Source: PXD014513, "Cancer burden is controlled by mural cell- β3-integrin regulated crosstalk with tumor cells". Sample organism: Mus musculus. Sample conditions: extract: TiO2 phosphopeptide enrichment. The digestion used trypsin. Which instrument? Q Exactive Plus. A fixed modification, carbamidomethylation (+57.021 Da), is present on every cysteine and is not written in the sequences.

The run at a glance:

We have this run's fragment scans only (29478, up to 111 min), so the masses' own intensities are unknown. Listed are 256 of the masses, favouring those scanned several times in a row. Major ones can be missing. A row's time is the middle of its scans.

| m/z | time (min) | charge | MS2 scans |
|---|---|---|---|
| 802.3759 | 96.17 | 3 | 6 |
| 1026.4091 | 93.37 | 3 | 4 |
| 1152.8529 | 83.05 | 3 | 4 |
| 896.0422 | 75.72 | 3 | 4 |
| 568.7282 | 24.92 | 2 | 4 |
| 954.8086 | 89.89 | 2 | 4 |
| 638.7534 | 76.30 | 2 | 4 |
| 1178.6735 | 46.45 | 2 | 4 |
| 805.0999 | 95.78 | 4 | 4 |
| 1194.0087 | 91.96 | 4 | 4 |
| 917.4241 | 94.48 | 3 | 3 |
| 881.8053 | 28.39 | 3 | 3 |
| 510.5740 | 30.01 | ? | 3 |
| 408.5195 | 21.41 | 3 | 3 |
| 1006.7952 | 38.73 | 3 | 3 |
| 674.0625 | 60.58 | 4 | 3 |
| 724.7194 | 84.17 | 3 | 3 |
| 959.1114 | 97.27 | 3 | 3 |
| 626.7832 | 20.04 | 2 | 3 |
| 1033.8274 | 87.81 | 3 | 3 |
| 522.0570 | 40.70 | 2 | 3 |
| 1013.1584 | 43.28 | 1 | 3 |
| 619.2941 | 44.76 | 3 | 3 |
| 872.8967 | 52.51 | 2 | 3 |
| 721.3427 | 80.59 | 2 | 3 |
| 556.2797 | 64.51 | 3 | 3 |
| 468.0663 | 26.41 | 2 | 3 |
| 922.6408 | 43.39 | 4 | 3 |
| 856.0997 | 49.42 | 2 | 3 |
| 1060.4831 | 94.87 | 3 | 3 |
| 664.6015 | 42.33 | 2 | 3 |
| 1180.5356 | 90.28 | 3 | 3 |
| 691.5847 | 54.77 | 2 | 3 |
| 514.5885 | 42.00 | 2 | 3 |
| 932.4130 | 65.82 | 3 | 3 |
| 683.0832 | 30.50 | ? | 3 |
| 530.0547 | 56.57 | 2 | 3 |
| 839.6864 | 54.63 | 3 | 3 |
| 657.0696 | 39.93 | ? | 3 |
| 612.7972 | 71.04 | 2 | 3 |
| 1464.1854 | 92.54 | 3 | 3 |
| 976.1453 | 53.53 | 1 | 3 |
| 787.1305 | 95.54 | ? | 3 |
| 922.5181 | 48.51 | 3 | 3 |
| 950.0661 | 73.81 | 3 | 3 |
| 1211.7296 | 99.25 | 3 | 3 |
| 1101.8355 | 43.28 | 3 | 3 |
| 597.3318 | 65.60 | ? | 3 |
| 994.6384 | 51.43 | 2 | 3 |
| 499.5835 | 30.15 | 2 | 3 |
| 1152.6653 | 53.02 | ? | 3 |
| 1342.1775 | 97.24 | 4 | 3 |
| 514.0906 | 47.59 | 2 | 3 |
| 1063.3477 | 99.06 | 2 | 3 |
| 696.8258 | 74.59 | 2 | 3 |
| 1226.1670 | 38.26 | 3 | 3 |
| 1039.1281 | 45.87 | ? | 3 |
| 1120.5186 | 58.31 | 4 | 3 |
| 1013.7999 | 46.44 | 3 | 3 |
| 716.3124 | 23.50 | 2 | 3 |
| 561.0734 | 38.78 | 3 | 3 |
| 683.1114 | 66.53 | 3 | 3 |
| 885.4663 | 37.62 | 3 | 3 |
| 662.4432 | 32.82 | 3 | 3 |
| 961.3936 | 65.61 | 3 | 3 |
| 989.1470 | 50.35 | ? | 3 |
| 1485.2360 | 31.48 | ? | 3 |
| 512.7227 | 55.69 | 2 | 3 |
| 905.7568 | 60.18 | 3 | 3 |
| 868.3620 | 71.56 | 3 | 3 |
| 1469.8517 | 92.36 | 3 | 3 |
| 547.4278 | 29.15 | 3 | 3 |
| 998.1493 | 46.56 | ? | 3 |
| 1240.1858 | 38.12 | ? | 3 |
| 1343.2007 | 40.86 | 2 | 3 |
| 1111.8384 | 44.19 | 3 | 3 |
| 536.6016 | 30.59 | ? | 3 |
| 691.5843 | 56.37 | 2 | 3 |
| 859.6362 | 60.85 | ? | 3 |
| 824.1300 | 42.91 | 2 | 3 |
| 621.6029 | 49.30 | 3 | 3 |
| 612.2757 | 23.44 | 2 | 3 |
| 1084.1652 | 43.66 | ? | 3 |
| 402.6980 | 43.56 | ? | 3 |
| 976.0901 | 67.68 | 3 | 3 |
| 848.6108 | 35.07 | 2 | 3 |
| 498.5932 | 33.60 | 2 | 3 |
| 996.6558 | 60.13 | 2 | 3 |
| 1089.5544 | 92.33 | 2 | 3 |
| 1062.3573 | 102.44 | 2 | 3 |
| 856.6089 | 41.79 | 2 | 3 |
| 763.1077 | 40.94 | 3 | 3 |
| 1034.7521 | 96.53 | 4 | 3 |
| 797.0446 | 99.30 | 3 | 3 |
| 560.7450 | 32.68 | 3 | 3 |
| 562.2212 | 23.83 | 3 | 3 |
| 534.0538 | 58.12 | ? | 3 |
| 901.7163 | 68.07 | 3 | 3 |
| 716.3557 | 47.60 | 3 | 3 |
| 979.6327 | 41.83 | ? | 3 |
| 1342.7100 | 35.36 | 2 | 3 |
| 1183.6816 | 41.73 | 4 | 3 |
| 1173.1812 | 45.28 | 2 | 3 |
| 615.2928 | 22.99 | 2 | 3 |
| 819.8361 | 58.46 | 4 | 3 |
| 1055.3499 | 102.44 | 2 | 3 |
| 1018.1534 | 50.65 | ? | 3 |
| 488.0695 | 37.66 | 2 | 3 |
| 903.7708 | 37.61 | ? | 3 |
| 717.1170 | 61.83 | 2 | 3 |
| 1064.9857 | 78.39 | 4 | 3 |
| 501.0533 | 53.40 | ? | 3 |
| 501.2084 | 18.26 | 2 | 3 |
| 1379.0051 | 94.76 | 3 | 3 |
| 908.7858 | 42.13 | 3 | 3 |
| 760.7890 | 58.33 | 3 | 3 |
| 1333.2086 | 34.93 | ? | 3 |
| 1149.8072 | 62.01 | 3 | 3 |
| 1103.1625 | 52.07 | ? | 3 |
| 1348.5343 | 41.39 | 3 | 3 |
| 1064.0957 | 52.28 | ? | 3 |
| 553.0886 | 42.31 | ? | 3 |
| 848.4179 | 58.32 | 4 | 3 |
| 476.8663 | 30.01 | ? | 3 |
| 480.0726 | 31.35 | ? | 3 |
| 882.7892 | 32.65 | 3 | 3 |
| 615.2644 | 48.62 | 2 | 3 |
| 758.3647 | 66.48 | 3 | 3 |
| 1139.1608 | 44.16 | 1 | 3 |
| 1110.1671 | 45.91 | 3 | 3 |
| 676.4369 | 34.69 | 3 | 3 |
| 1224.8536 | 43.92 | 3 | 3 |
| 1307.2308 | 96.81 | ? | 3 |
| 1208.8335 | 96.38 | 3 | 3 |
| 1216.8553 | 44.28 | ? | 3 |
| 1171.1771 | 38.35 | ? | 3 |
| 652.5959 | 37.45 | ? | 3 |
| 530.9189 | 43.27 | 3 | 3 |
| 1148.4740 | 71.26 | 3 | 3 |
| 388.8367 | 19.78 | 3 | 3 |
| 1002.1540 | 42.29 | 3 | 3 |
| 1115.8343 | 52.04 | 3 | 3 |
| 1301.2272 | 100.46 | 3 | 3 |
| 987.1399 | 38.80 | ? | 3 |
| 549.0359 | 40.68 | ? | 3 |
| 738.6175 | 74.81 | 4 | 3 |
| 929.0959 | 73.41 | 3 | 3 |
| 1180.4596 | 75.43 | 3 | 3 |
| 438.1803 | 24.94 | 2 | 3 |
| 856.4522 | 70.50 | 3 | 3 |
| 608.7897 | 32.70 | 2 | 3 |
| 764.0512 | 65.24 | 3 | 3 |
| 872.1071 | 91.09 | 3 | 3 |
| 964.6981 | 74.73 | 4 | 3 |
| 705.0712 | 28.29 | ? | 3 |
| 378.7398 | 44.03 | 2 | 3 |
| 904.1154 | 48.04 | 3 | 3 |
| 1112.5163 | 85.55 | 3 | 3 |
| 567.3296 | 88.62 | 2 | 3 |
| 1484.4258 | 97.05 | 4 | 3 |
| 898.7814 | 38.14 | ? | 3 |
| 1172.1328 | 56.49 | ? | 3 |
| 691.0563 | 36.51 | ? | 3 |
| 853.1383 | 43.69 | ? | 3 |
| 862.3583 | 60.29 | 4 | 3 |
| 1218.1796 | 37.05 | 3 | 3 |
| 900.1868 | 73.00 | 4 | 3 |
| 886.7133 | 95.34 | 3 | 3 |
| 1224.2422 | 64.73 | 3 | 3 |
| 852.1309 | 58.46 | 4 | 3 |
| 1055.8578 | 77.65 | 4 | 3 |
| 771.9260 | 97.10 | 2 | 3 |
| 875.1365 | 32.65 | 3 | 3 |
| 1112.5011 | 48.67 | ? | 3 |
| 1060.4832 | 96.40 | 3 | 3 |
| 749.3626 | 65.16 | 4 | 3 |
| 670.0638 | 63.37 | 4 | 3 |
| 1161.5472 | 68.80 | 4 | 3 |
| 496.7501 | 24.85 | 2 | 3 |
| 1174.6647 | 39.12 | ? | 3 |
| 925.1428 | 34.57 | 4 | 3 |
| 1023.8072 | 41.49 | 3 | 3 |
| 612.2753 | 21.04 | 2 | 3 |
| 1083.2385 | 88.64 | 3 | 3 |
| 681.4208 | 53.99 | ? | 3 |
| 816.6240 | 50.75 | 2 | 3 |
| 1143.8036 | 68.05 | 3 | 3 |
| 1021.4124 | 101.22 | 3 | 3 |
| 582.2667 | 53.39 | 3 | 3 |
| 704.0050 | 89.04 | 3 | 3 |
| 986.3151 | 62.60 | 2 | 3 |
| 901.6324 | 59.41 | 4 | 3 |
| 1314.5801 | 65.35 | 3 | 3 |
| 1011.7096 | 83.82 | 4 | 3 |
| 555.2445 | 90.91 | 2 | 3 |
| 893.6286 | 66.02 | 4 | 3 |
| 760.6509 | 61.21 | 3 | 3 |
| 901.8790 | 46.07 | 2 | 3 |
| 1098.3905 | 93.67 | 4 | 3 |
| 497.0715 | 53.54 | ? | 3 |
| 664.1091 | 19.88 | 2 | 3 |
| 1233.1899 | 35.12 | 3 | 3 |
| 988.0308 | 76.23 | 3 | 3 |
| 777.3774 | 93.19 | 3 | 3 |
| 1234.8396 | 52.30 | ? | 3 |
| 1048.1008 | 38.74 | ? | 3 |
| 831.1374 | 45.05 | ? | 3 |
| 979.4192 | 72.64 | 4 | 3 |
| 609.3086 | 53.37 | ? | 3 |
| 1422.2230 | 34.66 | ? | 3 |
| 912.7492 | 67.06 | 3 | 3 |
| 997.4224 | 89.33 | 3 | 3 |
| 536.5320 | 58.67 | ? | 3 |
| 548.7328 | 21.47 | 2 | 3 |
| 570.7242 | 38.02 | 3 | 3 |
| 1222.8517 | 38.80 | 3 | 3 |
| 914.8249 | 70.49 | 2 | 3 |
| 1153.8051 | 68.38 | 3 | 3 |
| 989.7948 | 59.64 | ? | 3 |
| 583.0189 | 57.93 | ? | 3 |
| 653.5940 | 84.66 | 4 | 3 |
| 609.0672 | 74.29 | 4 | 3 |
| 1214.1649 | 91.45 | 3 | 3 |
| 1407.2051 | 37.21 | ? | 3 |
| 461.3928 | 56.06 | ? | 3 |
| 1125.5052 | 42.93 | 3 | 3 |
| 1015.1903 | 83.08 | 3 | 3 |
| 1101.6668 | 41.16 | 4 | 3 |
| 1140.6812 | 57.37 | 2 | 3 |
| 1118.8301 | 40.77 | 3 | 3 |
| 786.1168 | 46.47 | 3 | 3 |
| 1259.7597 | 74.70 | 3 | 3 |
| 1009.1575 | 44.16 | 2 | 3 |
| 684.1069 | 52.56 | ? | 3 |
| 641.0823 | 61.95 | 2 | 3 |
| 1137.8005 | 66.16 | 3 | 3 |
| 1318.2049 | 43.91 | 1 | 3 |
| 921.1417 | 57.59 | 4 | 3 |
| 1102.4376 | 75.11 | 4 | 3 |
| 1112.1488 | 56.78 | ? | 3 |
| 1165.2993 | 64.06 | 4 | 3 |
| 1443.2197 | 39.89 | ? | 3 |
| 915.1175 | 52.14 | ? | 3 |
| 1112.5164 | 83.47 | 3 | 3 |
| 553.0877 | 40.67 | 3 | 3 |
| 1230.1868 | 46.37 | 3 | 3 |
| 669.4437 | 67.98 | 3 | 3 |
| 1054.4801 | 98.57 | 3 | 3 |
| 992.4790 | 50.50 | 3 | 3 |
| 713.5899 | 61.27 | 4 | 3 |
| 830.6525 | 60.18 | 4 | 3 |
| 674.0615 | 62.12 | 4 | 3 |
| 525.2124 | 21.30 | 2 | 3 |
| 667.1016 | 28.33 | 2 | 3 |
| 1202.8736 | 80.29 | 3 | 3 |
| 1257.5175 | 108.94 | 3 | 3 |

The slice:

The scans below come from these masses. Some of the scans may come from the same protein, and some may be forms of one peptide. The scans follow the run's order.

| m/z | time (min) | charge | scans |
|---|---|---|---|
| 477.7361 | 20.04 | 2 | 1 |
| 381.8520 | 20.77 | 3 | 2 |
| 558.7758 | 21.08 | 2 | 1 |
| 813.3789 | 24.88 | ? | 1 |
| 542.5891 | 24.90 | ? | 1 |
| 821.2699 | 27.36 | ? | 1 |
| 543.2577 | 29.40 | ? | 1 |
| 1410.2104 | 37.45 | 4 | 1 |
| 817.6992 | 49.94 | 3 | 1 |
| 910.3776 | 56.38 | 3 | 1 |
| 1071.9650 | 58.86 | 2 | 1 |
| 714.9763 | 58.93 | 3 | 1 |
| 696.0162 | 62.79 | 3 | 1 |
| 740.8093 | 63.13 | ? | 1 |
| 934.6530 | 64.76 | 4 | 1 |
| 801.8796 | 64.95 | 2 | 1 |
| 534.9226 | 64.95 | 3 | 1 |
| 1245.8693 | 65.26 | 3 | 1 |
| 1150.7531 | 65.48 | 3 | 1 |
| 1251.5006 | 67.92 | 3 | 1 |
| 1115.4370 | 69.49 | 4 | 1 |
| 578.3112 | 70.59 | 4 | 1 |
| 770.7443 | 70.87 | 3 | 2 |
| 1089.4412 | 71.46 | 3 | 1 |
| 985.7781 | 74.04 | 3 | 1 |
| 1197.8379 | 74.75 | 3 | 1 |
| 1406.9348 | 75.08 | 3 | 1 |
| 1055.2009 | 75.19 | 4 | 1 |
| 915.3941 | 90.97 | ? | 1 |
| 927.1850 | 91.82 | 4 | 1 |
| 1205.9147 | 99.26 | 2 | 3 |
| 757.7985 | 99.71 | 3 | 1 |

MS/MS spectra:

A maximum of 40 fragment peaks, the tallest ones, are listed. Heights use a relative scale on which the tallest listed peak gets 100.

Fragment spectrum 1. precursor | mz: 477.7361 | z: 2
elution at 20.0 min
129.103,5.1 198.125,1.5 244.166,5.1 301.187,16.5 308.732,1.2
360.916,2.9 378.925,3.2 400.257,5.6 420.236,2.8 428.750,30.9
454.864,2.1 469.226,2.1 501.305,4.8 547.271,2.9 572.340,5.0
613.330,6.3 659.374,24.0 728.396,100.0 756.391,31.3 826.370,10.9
Suggested sequence: KS[+79.9663]SATVGPK (good, 95%)
Labelled peaks:
- 129.103: y1-H2O
- 198.125: b2-H3PO4
- 244.166: y2
- 301.187: y3
- 400.257: y4
- 428.750: p-H3PO4(2+)
- 469.226: p-NH3(2+)
- 501.305: y5
- 572.340: y6
- 613.330: b7-H3PO4
- 659.374: y7
- 728.396: y8-H3PO4
- 826.370: y8

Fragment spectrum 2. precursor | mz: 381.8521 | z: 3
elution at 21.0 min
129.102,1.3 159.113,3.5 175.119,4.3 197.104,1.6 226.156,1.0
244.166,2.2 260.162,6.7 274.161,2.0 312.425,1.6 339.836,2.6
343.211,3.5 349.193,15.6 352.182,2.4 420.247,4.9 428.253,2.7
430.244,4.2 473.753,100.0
Suggested sequence: VGRPHS[+79.9663]SPAR (fair, 80%) or VGRPHSS[+79.9663]PAR (speculative, 15%)
These differ only in where the modification sits.
Labelled peaks (top candidate):
- 129.102: a2
- 175.119: y1
- 274.161: b5(2+)
- 343.211: y3
- 349.193: p-H3PO4(3+)
- 352.182: b7-H3PO4(2+)
- 430.244: y4
- 473.753: y9-H3PO4(2+)

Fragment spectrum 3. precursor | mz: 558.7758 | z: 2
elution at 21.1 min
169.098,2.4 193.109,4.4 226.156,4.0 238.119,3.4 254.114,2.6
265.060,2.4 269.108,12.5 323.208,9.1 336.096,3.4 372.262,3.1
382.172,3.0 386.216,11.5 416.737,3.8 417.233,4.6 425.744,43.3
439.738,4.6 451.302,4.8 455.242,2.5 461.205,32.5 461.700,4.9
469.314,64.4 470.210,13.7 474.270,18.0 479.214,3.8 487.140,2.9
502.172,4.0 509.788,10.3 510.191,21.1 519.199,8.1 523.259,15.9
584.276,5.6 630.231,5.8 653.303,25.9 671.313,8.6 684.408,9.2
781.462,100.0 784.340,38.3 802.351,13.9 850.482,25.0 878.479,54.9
Suggested sequence: APS[+79.9663]PSQPPKK (firm, 99%)
Labelled peaks:
- 169.098: b2
- 226.156: int PK
- 238.119: b3-H3PO4
- 265.060: int PS[+79.9663]
- 323.208: int PPK
- 336.096: b3
- 372.262: y3
- 425.744: y8-H3PO4(2+)
- 451.302: y4-H2O
- 469.314: y4
- 474.270: y9-H3PO4(2+)
- 502.172: b5-H2O
- 509.788: p-H3PO4(2+)
- 523.259: y9(2+)
- 630.231: b6-H2O
- 684.408: y6
- 781.462: y7
- 850.482: y8-H3PO4

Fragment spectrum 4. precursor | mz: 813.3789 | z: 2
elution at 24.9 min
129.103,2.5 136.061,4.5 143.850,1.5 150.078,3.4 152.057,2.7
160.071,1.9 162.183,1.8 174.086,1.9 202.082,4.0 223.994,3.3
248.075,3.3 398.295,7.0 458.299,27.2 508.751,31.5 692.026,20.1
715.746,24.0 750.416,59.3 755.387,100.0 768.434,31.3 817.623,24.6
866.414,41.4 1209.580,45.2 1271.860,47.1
Suggested sequence: NSSQTGGKPGSS[+79.9663]PITK (fair, 75%) or NSSQTGGKPGS[+79.9663]SPITK (speculative, 15%)
These differ only in where the modification sits.
Labelled peaks (top candidate):
- 129.103: y1-H2O
- 174.086: a2
- 202.082: b2
- 458.299: y4
- 768.434: y8-H3PO4
- 866.414: y8
- 1209.580: y12

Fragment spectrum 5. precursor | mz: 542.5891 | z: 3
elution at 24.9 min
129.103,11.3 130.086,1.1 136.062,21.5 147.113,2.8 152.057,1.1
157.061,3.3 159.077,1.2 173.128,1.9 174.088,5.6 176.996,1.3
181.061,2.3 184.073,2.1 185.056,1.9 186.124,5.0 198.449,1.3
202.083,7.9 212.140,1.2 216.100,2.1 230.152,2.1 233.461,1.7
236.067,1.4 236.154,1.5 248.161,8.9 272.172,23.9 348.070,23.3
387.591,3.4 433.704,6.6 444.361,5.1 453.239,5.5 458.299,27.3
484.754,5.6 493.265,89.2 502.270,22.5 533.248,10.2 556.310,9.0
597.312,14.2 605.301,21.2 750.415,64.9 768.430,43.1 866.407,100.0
Suggested sequence: NSSQTGGKPGSS[+79.9663]PITK (fair, 70%) or NSSQTGGKPGS[+79.9663]SPITK (speculative, 20%)
These differ only in where the modification sits.
Labelled peaks (top candidate):
- 129.103: y1-H2O
- 130.086: y1-NH3
- 147.113: y1
- 159.077: int TG
- 174.088: a2
- 184.073: b2-H2O
- 185.056: b2-NH3
- 186.124: int GK
- 202.083: b2
- 216.100: int SQ
- 230.152: y2-H2O
- 248.161: y2
- 433.704: y8(2+)
- 458.299: y4
- 556.310: y12-H3PO4(2+)
- 605.301: y12(2+)
- 768.430: y8-H3PO4
- 866.407: y8

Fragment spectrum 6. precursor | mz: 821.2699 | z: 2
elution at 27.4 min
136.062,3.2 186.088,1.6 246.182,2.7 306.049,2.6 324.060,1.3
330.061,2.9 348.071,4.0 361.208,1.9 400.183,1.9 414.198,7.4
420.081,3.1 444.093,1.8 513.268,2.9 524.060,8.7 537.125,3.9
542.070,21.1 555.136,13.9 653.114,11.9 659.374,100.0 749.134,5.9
Suggested sequence: QGAT[+79.9663]CS[+79.9663]DCPKDDK (tentative, 60%) or none of these (tentative, 40%)
Labelled peaks:
- 186.088: b2

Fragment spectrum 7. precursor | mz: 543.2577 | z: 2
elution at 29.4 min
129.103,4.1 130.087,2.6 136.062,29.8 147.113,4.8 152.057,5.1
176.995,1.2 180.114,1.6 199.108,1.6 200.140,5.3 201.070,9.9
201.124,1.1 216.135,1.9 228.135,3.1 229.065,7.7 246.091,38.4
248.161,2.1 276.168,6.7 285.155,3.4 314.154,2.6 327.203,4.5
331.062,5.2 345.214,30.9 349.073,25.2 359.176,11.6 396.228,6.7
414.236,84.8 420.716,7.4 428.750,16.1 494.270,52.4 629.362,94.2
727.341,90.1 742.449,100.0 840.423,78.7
Suggested sequence: MNLSKS[+79.9663]PTK (firm, 99%)
Labelled peaks:
- 129.103: y1-H2O
- 130.087: y1-NH3
- 147.113: y1
- 199.108: int PT
- 200.140: int NL-CO
- 201.124: int LS
- 216.135: int SK
- 228.135: int NL
- 229.065: b2-NH3
- 246.091: b2
- 248.161: y2
- 327.203: y3-H2O
- 345.214: y3
- 359.176: b3
- 414.236: y4-H3PO4
- 420.716: y7(2+)
- 428.750: y8-H3PO4(2+)
- 494.270: p-H3PO4(2+)
- 629.362: y6-H3PO4
- 727.341: y6
- 742.449: y7-H3PO4
- 840.423: y7

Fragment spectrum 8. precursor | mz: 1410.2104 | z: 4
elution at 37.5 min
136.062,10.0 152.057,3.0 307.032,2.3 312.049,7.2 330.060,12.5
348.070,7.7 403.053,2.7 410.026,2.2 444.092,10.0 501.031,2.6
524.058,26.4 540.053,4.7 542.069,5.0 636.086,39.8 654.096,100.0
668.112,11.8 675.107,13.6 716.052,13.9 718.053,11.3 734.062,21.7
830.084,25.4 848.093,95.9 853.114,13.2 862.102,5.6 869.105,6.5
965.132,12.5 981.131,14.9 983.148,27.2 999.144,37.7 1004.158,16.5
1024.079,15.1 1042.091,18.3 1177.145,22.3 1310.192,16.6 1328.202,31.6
Suggested sequence: unidentified

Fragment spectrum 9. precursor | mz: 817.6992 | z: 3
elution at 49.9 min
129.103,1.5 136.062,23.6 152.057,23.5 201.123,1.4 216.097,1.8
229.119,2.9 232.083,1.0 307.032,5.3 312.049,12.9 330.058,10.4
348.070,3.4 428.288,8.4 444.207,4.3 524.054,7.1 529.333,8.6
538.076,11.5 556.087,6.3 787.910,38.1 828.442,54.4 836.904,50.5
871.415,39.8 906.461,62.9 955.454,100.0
Suggested sequence: LDNTPAS[+79.9663]PPRS[+79.9663]PTEPSDTPIAK (fair, 80%) or LDNTPAS[+79.9663]PPRSPT[+79.9663]EPSDTPIAK (speculative, 10%)
These differ only in where the modification sits.
Labelled peaks (top candidate):
- 129.103: y1-H2O
- 201.123: a2
- 216.097: int NT
- 229.119: b2
- 428.288: y4
- 444.207: b4
- 529.333: y5
- 787.910: y15-H3PO4(2+)
- 828.442: y8
- 836.904: y15(2+)
- 871.415: y16-H3PO4(2+)
- 955.454: y18-H3PO4(2+)

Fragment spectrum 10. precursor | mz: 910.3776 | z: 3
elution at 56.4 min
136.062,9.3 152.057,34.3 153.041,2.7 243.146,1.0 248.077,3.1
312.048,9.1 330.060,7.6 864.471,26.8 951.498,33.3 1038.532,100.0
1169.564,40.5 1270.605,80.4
Suggested sequence: NKS[+79.9663]ESQCDEDSVTMSSSSLSETLK (tentative, 40%) or NKSES[+79.9663]QCDEDSVTMSSSSLSETLK (speculative, 35%) or NKSESQCDEDS[+79.9663]VTMSSSSLSETLK (speculative, 15%)
These differ only in where the modification sits.
Labelled peaks (top candidate):
- 243.146: b2
- 864.471: y8
- 951.498: y9
- 1038.532: y10
- 1169.564: y11
- 1270.605: y12

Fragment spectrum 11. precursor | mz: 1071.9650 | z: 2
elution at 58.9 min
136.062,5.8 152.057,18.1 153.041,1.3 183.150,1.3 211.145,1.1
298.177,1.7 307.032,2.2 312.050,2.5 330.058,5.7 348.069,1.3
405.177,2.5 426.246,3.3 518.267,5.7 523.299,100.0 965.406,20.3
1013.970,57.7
Suggested sequence: LPSYGLCESGNTSSS[+79.9663]PPGPR (tentative, 60%) or LPSYGLCESGNTS[+79.9663]SSPPGPR (speculative, 15%) or LPSYGLCESGNTSS[+79.9663]SPPGPR (speculative, 10%) or none of these (speculative, 15%)
These differ only in where the modification sits.
Labelled peaks (top candidate):
- 183.150: a2
- 211.145: b2
- 298.177: b3
- 405.177: int PSYG
- 426.246: y4
- 518.267: b5
- 523.299: y5
- 965.406: y9

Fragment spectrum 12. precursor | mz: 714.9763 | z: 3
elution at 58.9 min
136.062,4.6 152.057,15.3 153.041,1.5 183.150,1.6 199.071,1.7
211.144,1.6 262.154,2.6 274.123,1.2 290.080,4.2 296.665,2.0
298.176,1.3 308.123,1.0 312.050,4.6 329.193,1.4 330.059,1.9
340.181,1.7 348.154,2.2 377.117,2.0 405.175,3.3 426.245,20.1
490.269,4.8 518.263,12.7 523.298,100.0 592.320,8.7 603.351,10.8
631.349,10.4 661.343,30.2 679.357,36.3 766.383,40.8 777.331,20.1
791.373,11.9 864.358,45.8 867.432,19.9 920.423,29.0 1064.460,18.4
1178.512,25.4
Suggested sequence: LPSYGLCESGNTSSS[+79.9663]PPGPR (firm, 99%)
Labelled peaks:
- 183.150: a2
- 211.144: b2
- 262.154: y5(2+)
- 274.123: int LC
- 290.080: int CE
- 296.665: y6-H3PO4(2+)
- 298.176: b3
- 308.123: int SYG
- 329.193: y3
- 340.181: y7-H3PO4(2+)
- 348.154: int PSY
- 405.175: int PSYG
- 426.245: y4
- 490.269: a5
- 518.263: b5
- 523.298: y5
- 592.320: y6-H3PO4
- 603.351: a6
- 631.349: b6
- 679.357: y7-H3PO4
- 766.383: y8-H3PO4
- 777.331: y7
- 791.373: b7
- 864.358: y8
- 867.432: y9-H3PO4
- 920.423: b8
- 1064.460: b10
- 1178.512: b11

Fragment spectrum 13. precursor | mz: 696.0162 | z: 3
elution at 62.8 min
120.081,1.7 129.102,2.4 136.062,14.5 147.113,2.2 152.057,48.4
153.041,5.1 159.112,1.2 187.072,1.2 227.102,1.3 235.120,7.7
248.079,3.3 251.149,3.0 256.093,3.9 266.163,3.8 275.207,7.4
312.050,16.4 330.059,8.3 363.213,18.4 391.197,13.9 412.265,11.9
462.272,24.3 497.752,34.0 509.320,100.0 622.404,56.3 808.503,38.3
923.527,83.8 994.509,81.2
Suggested sequence: [-17.0265]-QIS[+79.9663]PVKFNDADSVLPHKK (firm, 99%)
Labelled peaks:
- 120.081: imm. F
- 129.102: y1-H2O
- 147.113: y1
- 187.072: int DA
- 235.120: int PH
- 266.163: int HK
- 275.207: y2
- 363.213: int PHK
- 391.197: b4-H3PO4
- 412.265: y3
- 462.272: y8(2+)
- 497.752: b9-H3PO4(2+)
- 509.320: y4
- 622.404: y5
- 808.503: y7
- 923.527: y8
- 994.509: b9-H3PO4

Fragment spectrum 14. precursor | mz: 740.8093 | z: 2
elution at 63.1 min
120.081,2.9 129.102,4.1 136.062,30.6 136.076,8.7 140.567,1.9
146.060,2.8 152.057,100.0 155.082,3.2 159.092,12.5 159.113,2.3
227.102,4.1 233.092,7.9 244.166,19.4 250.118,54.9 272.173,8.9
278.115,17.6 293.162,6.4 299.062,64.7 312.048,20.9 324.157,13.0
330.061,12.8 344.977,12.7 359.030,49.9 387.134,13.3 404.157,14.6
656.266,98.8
Suggested sequence: NYGS[+79.9663]PLISGST[+79.9663]PK (tentative, 55%) or NYGS[+79.9663]PLISGS[+79.9663]TPK (speculative, 25%) or NYGS[+79.9663]PLIS[+79.9663]GSTPK (speculative, 5%)
These differ only in where the modification sits.
Labelled peaks (top candidate):
- 129.102: y1-H2O
- 136.076: imm. Y
- 244.166: y2
- 250.118: a2
- 278.115: b2
- 404.157: b4-H3PO4
- 656.266: y6

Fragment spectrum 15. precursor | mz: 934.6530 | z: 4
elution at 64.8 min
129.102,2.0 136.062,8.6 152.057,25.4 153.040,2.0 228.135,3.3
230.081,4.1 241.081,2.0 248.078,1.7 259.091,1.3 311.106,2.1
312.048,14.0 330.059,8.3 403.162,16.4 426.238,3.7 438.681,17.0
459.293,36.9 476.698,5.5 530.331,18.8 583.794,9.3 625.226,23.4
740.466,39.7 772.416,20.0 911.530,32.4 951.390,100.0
Suggested sequence: YM[+15.9949]AENPTAGVVQEEEEDNLEYDS[+79.9663]DGNPIAPSKK (speculative, 25%) or YM[+15.9949]AENPT[+79.9663]AGVVQEEEEDNLEYDSDGNPIAPSKK (speculative, 20%) or YM[+15.9949]AENPTAGVVQEEEEDNLEY[+79.9663]DSDGNPIAPSKK (speculative, 10%) or none of these (tentative, 45%)
These differ only in where the modification sits.
Labelled peaks (top candidate):
- 129.102: y1-H2O
- 228.135: int VQ
- 241.081: int EE-H2O
- 259.091: int EE
- 311.106: b2
- 426.238: int PTAGV
- 459.293: y4
- 530.331: y5
- 625.226: b5
- 740.466: y7
- 911.530: y9
- 951.390: b9

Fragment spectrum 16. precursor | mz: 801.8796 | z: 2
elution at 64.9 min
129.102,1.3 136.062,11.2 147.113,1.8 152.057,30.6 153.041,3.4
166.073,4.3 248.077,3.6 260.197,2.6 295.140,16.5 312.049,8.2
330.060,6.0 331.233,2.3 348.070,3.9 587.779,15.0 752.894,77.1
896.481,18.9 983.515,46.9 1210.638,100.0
Suggested sequence: S[+79.9663]PQNLSHAVEEALK (good, 90%)
Labelled peaks:
- 129.102: y1-H2O
- 147.113: y1
- 260.197: y2
- 295.140: b3-H3PO4
- 331.233: y3
- 587.779: b11-H3PO4(2+)
- 752.894: p-H3PO4(2+)
- 896.481: y8
- 983.515: y9
- 1210.638: y11

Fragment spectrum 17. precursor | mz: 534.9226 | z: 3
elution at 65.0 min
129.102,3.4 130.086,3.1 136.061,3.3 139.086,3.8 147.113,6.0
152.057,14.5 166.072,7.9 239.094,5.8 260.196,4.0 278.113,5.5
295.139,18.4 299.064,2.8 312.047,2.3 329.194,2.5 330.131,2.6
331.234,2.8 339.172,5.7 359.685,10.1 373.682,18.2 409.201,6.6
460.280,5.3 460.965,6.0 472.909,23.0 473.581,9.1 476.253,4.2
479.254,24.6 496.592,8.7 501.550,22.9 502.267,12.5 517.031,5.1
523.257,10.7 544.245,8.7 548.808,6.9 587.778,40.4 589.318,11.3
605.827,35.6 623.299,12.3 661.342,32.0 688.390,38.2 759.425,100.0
The same neutral mass as scan 16, at another charge and at about the same time. Recurring here: that scan's y1, y2 and y3.
Suggested sequence: S[+79.9663]PQNLSHAVEEALK (firm, 99%)
Labelled peaks:
- 129.102: y1-H2O
- 130.086: y1-NH3
- 147.113: y1
- 260.196: y2
- 295.139: b3-H3PO4
- 330.131: int EEA
- 331.234: y3
- 373.682: b7-H3PO4(2+)
- 409.201: b8-H3PO4(2+)
- 460.280: y4
- 479.254: y13(3+)
- 502.267: p-H3PO4(3+)
- 523.257: b10-H3PO4(2+)
- 548.808: y10(2+)
- 587.778: b11-H3PO4(2+)
- 589.318: y5
- 605.827: y11(2+)
- 623.299: b12-H3PO4(2+)
- 661.342: y12-NH3(2+)
- 688.390: y6
- 759.425: y7

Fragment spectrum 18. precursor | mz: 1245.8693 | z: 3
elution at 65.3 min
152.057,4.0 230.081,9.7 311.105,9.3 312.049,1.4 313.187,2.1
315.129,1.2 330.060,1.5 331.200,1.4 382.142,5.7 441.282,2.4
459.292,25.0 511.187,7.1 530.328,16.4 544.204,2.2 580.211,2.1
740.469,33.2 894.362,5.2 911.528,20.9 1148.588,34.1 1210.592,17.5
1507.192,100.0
Suggested sequence: YM[+15.9949]AENPTAGVVQEEEEDNLEYDS[+79.9663]DGNPIAPSKK (fair, 75%) or YM[+15.9949]AENPTAGVVQEEEEDNLEY[+79.9663]DSDGNPIAPSKK (speculative, 10%) or YM[+15.9949]AENPT[+79.9663]AGVVQEEEEDNLEYDSDGNPIAPSKK (speculative, 5%)
These differ only in where the modification sits.
Labelled peaks (top candidate):
- 311.105: b2
- 313.187: int PSK
- 315.129: int AEN
- 382.142: b3
- 441.282: y4-H2O
- 459.292: y4
- 511.187: b4
- 530.328: y5
- 740.469: y7
- 894.362: b8
- 911.528: y9
- 1507.192: y28-H3PO4(2+)

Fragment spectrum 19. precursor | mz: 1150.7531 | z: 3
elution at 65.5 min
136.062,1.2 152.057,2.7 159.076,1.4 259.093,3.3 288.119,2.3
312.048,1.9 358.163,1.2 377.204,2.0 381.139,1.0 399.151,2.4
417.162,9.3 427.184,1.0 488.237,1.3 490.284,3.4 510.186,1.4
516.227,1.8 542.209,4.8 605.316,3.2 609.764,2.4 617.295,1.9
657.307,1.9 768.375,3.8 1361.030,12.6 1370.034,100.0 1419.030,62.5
Suggested sequence: SAEEVPDDVDMEGNKES[+79.9663]DDS[+79.9663]DEEYDLTEK (good, 85%) or none of these (speculative, 15%)
Labelled peaks:
- 159.076: b2
- 288.119: b3
- 358.163: int EEV
- 377.204: y3
- 399.151: b4-H2O
- 417.162: b4
- 427.184: int VPDD
- 488.237: a5
- 490.284: y4
- 516.227: b5
- 542.209: int PDDVD
- 605.316: y5
- 768.375: y6
- 1419.030: y24-H3PO4(2+)

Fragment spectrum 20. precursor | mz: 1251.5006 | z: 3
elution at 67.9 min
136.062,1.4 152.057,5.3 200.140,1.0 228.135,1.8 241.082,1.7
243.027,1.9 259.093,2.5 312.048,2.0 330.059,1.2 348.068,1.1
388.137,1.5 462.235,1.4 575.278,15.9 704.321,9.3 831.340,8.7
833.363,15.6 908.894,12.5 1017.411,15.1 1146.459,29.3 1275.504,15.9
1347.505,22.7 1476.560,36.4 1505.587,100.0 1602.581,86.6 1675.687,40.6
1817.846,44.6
Suggested sequence: GEKEEEEEEEEEINIYAVTEEES[+79.9663]DEEGNQEK (good, 90%)
Labelled peaks:
- 200.140: int IN-CO
- 228.135: int IN
- 241.082: int EE-H2O
- 259.093: int EE
- 388.137: int EEE
- 462.235: int NIYA
- 575.278: y5
- 704.321: y6
- 831.340: b7
- 833.363: y7
- 1017.411: y9-H3PO4
- 1146.459: y10-H3PO4
- 1275.504: y11-H3PO4
- 1347.505: b11
- 1476.560: b12
- 1505.587: y13-H3PO4
- 1675.687: y15-H3PO4

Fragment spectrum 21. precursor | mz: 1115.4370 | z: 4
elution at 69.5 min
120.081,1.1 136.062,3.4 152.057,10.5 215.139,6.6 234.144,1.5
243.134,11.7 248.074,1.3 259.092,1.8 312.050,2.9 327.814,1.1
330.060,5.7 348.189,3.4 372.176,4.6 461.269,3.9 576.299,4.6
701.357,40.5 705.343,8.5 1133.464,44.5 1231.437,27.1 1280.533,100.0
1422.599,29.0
Suggested sequence: IEEPVSMEMDNHLSDKDESCYDNAEAAFS[+79.9663]DDEEDLNSK (good, 90%)
Labelled peaks:
- 120.081: imm. F
- 215.139: a2
- 234.144: y2
- 243.134: b2
- 259.092: int EE
- 348.189: y3
- 372.176: b3
- 461.269: y4
- 576.299: y5
- 705.343: y6
- 1133.464: y10-H3PO4
- 1231.437: y10
- 1280.533: y11-H3PO4
- 1422.599: y13-H3PO4

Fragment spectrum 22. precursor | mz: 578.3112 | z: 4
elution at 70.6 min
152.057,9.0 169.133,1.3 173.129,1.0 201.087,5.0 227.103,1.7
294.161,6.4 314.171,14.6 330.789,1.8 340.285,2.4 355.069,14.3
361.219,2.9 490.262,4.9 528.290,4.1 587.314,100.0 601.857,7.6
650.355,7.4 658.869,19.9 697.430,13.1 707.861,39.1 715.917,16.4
Suggested sequence: RLEGLKPLS[+79.9663]PENLPVPEVSR (good, 90%)
Labelled peaks:
- 227.103: int PE
- 294.161: y5(2+)
- 361.219: y3
- 490.262: y4
- 587.314: y5
- 650.355: int PENLPV
- 658.869: b12-H3PO4(2+)
- 697.430: b6
- 707.861: b12(2+)

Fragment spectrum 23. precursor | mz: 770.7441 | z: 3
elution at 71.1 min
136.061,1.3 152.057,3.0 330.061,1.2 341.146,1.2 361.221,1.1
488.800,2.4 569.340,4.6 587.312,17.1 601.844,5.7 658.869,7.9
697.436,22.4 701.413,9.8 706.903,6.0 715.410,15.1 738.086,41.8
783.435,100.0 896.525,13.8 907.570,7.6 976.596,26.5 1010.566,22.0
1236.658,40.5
The same neutral mass as scan 22, in a different charge state. The peaks in common include scan 22's b6, y3 and y5.
Suggested sequence: RLEGLKPLS[+79.9663]PENLPVPEVSR (good, 90%)
Labelled peaks:
- 341.146: int PEN
- 361.221: y3
- 488.800: b9-H3PO4(2+)
- 569.340: b5
- 587.312: y5
- 601.844: b11-H3PO4(2+)
- 658.869: b12-H3PO4(2+)
- 697.436: b6
- 715.410: b13-H3PO4(2+)
- 738.086: p-H3PO4(3+)
- 783.435: y7
- 896.525: y8
- 907.570: b8
- 976.596: b9-H3PO4
- 1010.566: y9
- 1236.658: y11

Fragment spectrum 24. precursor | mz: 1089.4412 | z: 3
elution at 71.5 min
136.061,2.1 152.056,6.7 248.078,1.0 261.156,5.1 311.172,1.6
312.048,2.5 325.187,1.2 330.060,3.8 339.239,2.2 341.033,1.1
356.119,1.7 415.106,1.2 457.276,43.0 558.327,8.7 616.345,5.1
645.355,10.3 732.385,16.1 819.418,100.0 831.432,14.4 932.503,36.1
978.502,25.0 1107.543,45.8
Suggested sequence: KPINYSQFEDS[+79.9663]GNDS[+79.9663]DDDFISSSTPVNK (good, 90%)
Labelled peaks:
- 261.156: y2
- 311.172: int PVN
- 325.187: int PIN
- 339.239: b3
- 457.276: y4
- 558.327: y5
- 616.345: b5
- 645.355: y6
- 732.385: y7
- 819.418: y8
- 831.432: b7
- 932.503: y9
- 978.502: b8
- 1107.543: b9

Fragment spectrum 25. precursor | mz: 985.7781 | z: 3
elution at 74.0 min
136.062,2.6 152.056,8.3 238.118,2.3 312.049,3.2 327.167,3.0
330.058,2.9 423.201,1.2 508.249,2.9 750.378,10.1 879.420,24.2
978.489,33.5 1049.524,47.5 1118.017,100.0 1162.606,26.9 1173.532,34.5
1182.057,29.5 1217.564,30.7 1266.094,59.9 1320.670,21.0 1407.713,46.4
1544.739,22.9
Suggested sequence: ISGS[+79.9663]PAQSSCQVEHSSALAVEELGFER (tentative, 55%) or IS[+79.9663]GSPAQSSCQVEHSSALAVEELGFER (speculative, 30%)
These differ only in where the modification sits.
Labelled peaks (top candidate):
- 327.167: b4-H3PO4
- 508.249: y4
- 750.378: y6
- 879.420: y7
- 978.489: y8
- 1049.524: y9
- 1118.017: y20(2+)
- 1162.606: y10
- 1173.532: y21-NH3(2+)
- 1182.057: y21(2+)
- 1217.564: y22(2+)
- 1266.094: y23(2+)
- 1320.670: y12
- 1407.713: y13

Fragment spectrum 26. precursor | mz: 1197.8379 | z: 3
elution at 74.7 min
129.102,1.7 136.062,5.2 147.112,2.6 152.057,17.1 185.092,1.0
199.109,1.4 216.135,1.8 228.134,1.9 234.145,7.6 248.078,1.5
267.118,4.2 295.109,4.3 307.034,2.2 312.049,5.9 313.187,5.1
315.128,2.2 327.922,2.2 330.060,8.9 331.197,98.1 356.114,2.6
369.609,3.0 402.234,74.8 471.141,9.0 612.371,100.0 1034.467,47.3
Suggested sequence: YMAENPTAGVVQEEEEDNLEYDS[+79.9663]DGNPIAPSK (tentative, 50%) or YMAENPTAGVVQEEEEDNLEY[+79.9663]DSDGNPIAPSK (speculative, 5%) or none of these (tentative, 45%)
These differ only in where the modification sits.
Labelled peaks (top candidate):
- 129.102: y1-H2O
- 147.112: y1
- 185.092: int PS
- 199.109: int PT
- 216.135: y2-H2O
- 228.134: int VQ
- 234.145: y2
- 267.118: a2
- 295.109: b2
- 313.187: y3-H2O
- 315.128: int AEN
- 331.197: y3
- 402.234: y4
- 612.371: y6
- 1034.467: b10

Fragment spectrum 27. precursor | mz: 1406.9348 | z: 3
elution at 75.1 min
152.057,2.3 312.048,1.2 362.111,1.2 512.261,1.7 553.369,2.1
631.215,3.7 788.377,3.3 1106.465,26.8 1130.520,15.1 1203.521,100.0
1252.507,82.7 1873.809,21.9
Suggested sequence: AQAGLTATDENEDDLGLPPS[+79.9663]PGDSSYYQDQVDEFHEAR at M+1 (tentative, 50%) or none of these (tentative, 50%)
Labelled peaks:
- 362.111: int PPS[+79.9663]
- 512.261: y4
- 631.215: int PPS[+79.9663]PGD
- 788.377: y6
- 1106.465: y19-H3PO4(2+)
- 1130.520: y9
- 1203.521: y21-H3PO4(2+)
- 1252.507: y21(2+)
- 1873.809: y15

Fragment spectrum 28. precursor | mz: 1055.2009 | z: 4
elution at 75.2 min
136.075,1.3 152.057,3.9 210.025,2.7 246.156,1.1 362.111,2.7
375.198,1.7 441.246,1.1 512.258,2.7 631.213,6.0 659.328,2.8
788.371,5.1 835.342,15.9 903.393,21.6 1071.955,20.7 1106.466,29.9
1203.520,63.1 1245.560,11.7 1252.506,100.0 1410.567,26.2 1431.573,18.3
Suggested sequence: AQAGLTATDENEDDLGLPPS[+79.9663]PGDSSYYQDQVDEFHEAR (good, 85%) or none of these (speculative, 15%)
Labelled peaks:
- 136.075: imm. Y
- 246.156: y2
- 362.111: int PPS[+79.9663]
- 375.198: y3
- 441.246: b5
- 512.258: y4
- 631.213: int PPS[+79.9663]PGD
- 659.328: y5
- 788.371: y6
- 835.342: y21(3+)
- 903.393: y7
- 1071.955: y18(2+)
- 1106.466: y19-H3PO4(2+)
- 1203.520: y21-H3PO4(2+)
- 1245.560: y10
- 1252.506: y21(2+)
- 1431.573: b14

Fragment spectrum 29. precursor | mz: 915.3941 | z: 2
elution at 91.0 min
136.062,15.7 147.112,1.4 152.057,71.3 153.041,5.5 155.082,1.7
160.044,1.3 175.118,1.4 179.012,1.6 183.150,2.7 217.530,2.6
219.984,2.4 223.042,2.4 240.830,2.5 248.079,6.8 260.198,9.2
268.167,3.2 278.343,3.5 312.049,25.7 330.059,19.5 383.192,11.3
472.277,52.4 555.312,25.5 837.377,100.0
Suggested sequence: GAAGPLDMS[+79.9663]LPST[+79.9663]PDIK (fair, 80%) or GAAGPLDMS[+79.9663]LPS[+79.9663]TPDIK (speculative, 5%)
These differ only in where the modification sits.
Labelled peaks (top candidate):
- 147.112: y1
- 155.082: int GP
- 260.198: y2
- 268.167: int GPL
- 383.192: int GPLD
- 472.277: y4
- 555.312: y5-H3PO4
- 837.377: y7

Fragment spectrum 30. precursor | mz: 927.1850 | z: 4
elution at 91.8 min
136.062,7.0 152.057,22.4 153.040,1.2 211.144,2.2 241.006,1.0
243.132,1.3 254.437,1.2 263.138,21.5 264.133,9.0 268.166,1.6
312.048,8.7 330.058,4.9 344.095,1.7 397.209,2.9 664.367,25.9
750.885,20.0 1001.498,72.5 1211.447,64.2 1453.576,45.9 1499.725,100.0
Suggested sequence: KLDDQS[+79.9663]EDEALELEGPLIMPGSGSIYSSPGLYSK (tentative, 60%) or none of these (tentative, 40%)
Labelled peaks:
- 211.144: int PL
- 243.132: int LE
- 268.166: int GPL
- 397.209: y3
- 664.367: y6
- 1001.498: y9
- 1211.447: b10
- 1453.576: b12

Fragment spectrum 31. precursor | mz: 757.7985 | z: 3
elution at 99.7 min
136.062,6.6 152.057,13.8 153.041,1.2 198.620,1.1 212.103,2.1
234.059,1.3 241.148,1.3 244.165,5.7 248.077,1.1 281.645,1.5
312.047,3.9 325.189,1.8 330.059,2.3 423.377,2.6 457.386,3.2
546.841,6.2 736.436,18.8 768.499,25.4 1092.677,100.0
Suggested sequence: LLGGVTIAQGGVLPNIQAVLLPK (tentative, 60%) or none of these (tentative, 40%)
Labelled peaks:
- 212.103: int PN
- 244.165: y2
- 325.189: int LPN
- 546.841: y10(2+)
- 768.499: y7
- 1092.677: y10

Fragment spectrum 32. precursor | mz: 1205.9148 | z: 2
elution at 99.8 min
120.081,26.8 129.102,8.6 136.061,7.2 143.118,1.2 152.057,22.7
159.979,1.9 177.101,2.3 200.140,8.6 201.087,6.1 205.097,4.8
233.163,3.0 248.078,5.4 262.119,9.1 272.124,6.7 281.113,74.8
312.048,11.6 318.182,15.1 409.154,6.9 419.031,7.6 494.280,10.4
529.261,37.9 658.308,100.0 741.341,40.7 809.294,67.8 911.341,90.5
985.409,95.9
Suggested sequence: AEAKEES[+79.9663]EES[+79.9663]DEDM[+15.9949]GFGLFD (good, 90%)
Labelled peaks:
- 120.081: imm. F
- 177.101: int GF-CO
- 200.140: int AK
- 201.087: b2
- 205.097: int GF
- 262.119: int GFG
- 272.124: b3
- 281.113: y2
- 318.182: int FGL
- 409.154: int M[+15.9949]GFG
- 529.261: b5
- 658.308: b6
- 985.409: b9-H3PO4

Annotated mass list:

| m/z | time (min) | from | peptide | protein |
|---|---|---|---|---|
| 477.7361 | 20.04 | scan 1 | KS[+79.9663]SATVGPK | H2ax |
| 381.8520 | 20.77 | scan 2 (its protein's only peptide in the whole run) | VGRPHS[+79.9663]SPAR (site uncertain) | Tcp11l1 (rests on one peptide) |
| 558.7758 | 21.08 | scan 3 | APS[+79.9663]PSQPPKK | Pds5b |
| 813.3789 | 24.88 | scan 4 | NSSQTGGKPGSS[+79.9663]PITK (site uncertain) | Med1 |
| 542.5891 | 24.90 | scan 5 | NSSQTGGKPGSS[+79.9663]PITK (site uncertain) | Med1 |
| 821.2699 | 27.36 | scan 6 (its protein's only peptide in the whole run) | QGAT[+79.9663]CS[+79.9663]DCPKDDK (uncertain) | Glipr1, if the peptide is right (rests on one peptide) |
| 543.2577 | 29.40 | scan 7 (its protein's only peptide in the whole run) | MNLSKS[+79.9663]PTK | Znf326 (rests on one peptide) |
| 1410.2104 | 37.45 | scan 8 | unassigned | - |
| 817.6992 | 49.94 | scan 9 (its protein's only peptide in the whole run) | LDNTPAS[+79.9663]PPRS[+79.9663]PTEPSDTPIAK (site uncertain) | Tacc2 (rests on one peptide) |
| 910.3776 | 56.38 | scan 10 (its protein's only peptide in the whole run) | NKS[+79.9663]ESQCDEDSVTMSSSSLSETLK (site uncertain) | Tsc1 (rests on one peptide) |
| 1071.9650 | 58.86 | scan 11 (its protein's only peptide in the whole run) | LPSYGLCESGNTSSS[+79.9663]PPGPR (uncertain) | Calcoco1, if the peptide is right (rests on one peptide) |
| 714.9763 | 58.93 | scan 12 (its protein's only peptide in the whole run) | LPSYGLCESGNTSSS[+79.9663]PPGPR | Calcoco1 (rests on one peptide) |
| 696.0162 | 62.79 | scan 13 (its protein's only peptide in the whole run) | [-17.0265]-QIS[+79.9663]PVKFNDADSVLPHKK | Tdp1 (rests on one peptide) |
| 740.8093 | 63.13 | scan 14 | NYGS[+79.9663]PLISGST[+79.9663]PK (site uncertain) | Med1 |
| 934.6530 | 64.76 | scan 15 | YM[+15.9949]AENPTAGVVQEEEEDNLEYDS[+79.9663]DGNPIAPSKK (only a guess) | Ddx42, if the peptide is right |
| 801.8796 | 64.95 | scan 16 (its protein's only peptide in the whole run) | S[+79.9663]PQNLSHAVEEALK | Sympk (rests on one peptide) |
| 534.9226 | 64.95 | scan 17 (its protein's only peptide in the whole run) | S[+79.9663]PQNLSHAVEEALK | Sympk (rests on one peptide) |
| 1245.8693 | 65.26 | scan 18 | YM[+15.9949]AENPTAGVVQEEEEDNLEYDS[+79.9663]DGNPIAPSKK (site uncertain) | Ddx42 |
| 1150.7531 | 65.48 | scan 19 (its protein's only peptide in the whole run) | SAEEVPDDVDMEGNKES[+79.9663]DDS[+79.9663]DEEYDLTEK | Wdr75 (rests on one peptide) |
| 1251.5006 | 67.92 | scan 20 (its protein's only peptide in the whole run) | GEKEEEEEEEEEINIYAVTEEES[+79.9663]DEEGNQEK | Isy1 (rests on one peptide) |
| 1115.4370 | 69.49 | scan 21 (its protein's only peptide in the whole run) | IEEPVSMEMDNHLSDKDESCYDNAEAAFS[+79.9663]DDEEDLNSK | Ints3 (rests on one peptide) |
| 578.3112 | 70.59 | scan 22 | RLEGLKPLS[+79.9663]PENLPVPEVSR | Ccdc86 |
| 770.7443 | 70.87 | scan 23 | RLEGLKPLS[+79.9663]PENLPVPEVSR | Ccdc86 |
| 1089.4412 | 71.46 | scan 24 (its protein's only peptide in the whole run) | KPINYSQFEDS[+79.9663]GNDS[+79.9663]DDDFISSSTPVNK | Rad51ap1 (rests on one peptide) |
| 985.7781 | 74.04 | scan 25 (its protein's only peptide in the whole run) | ISGS[+79.9663]PAQSSCQVEHSSALAVEELGFER (site uncertain) | Mindy3 (rests on one peptide) |
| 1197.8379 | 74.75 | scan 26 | YMAENPTAGVVQEEEEDNLEYDS[+79.9663]DGNPIAPSK (uncertain) | Ddx42, if the peptide is right |
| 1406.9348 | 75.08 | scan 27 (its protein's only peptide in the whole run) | AQAGLTATDENEDDLGLPPS[+79.9663]PGDSSYYQDQVDEFHEAR at M+1 (uncertain) | Utp3, if the peptide is right (rests on one peptide) |
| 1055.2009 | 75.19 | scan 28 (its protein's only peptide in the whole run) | AQAGLTATDENEDDLGLPPS[+79.9663]PGDSSYYQDQVDEFHEAR | Utp3 (rests on one peptide) |
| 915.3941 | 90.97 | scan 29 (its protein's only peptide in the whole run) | GAAGPLDMS[+79.9663]LPST[+79.9663]PDIK (site uncertain) | Atf7 (rests on one peptide) |
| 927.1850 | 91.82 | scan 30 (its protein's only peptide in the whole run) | KLDDQS[+79.9663]EDEALELEGPLIMPGSGSIYSSPGLYSK (uncertain) | Fermt2, if the peptide is right (rests on one peptide) |
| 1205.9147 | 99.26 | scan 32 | AEAKEES[+79.9663]EES[+79.9663]DEDM[+15.9949]GFGLFD | Rplp0 |
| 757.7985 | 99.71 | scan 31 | LLGGVTIAQGGVLPNIQAVLLPK (uncertain) | H2ax (or a close relative), if the peptide is right |

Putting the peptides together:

- Scans 4, 5 and 14: 2 peptides of Mediator of RNA polymerase II transcription subunit 1 (Med1, Q925J9). These scans cover residues 1147-1162 and 1432-1444 of its 1575 residues.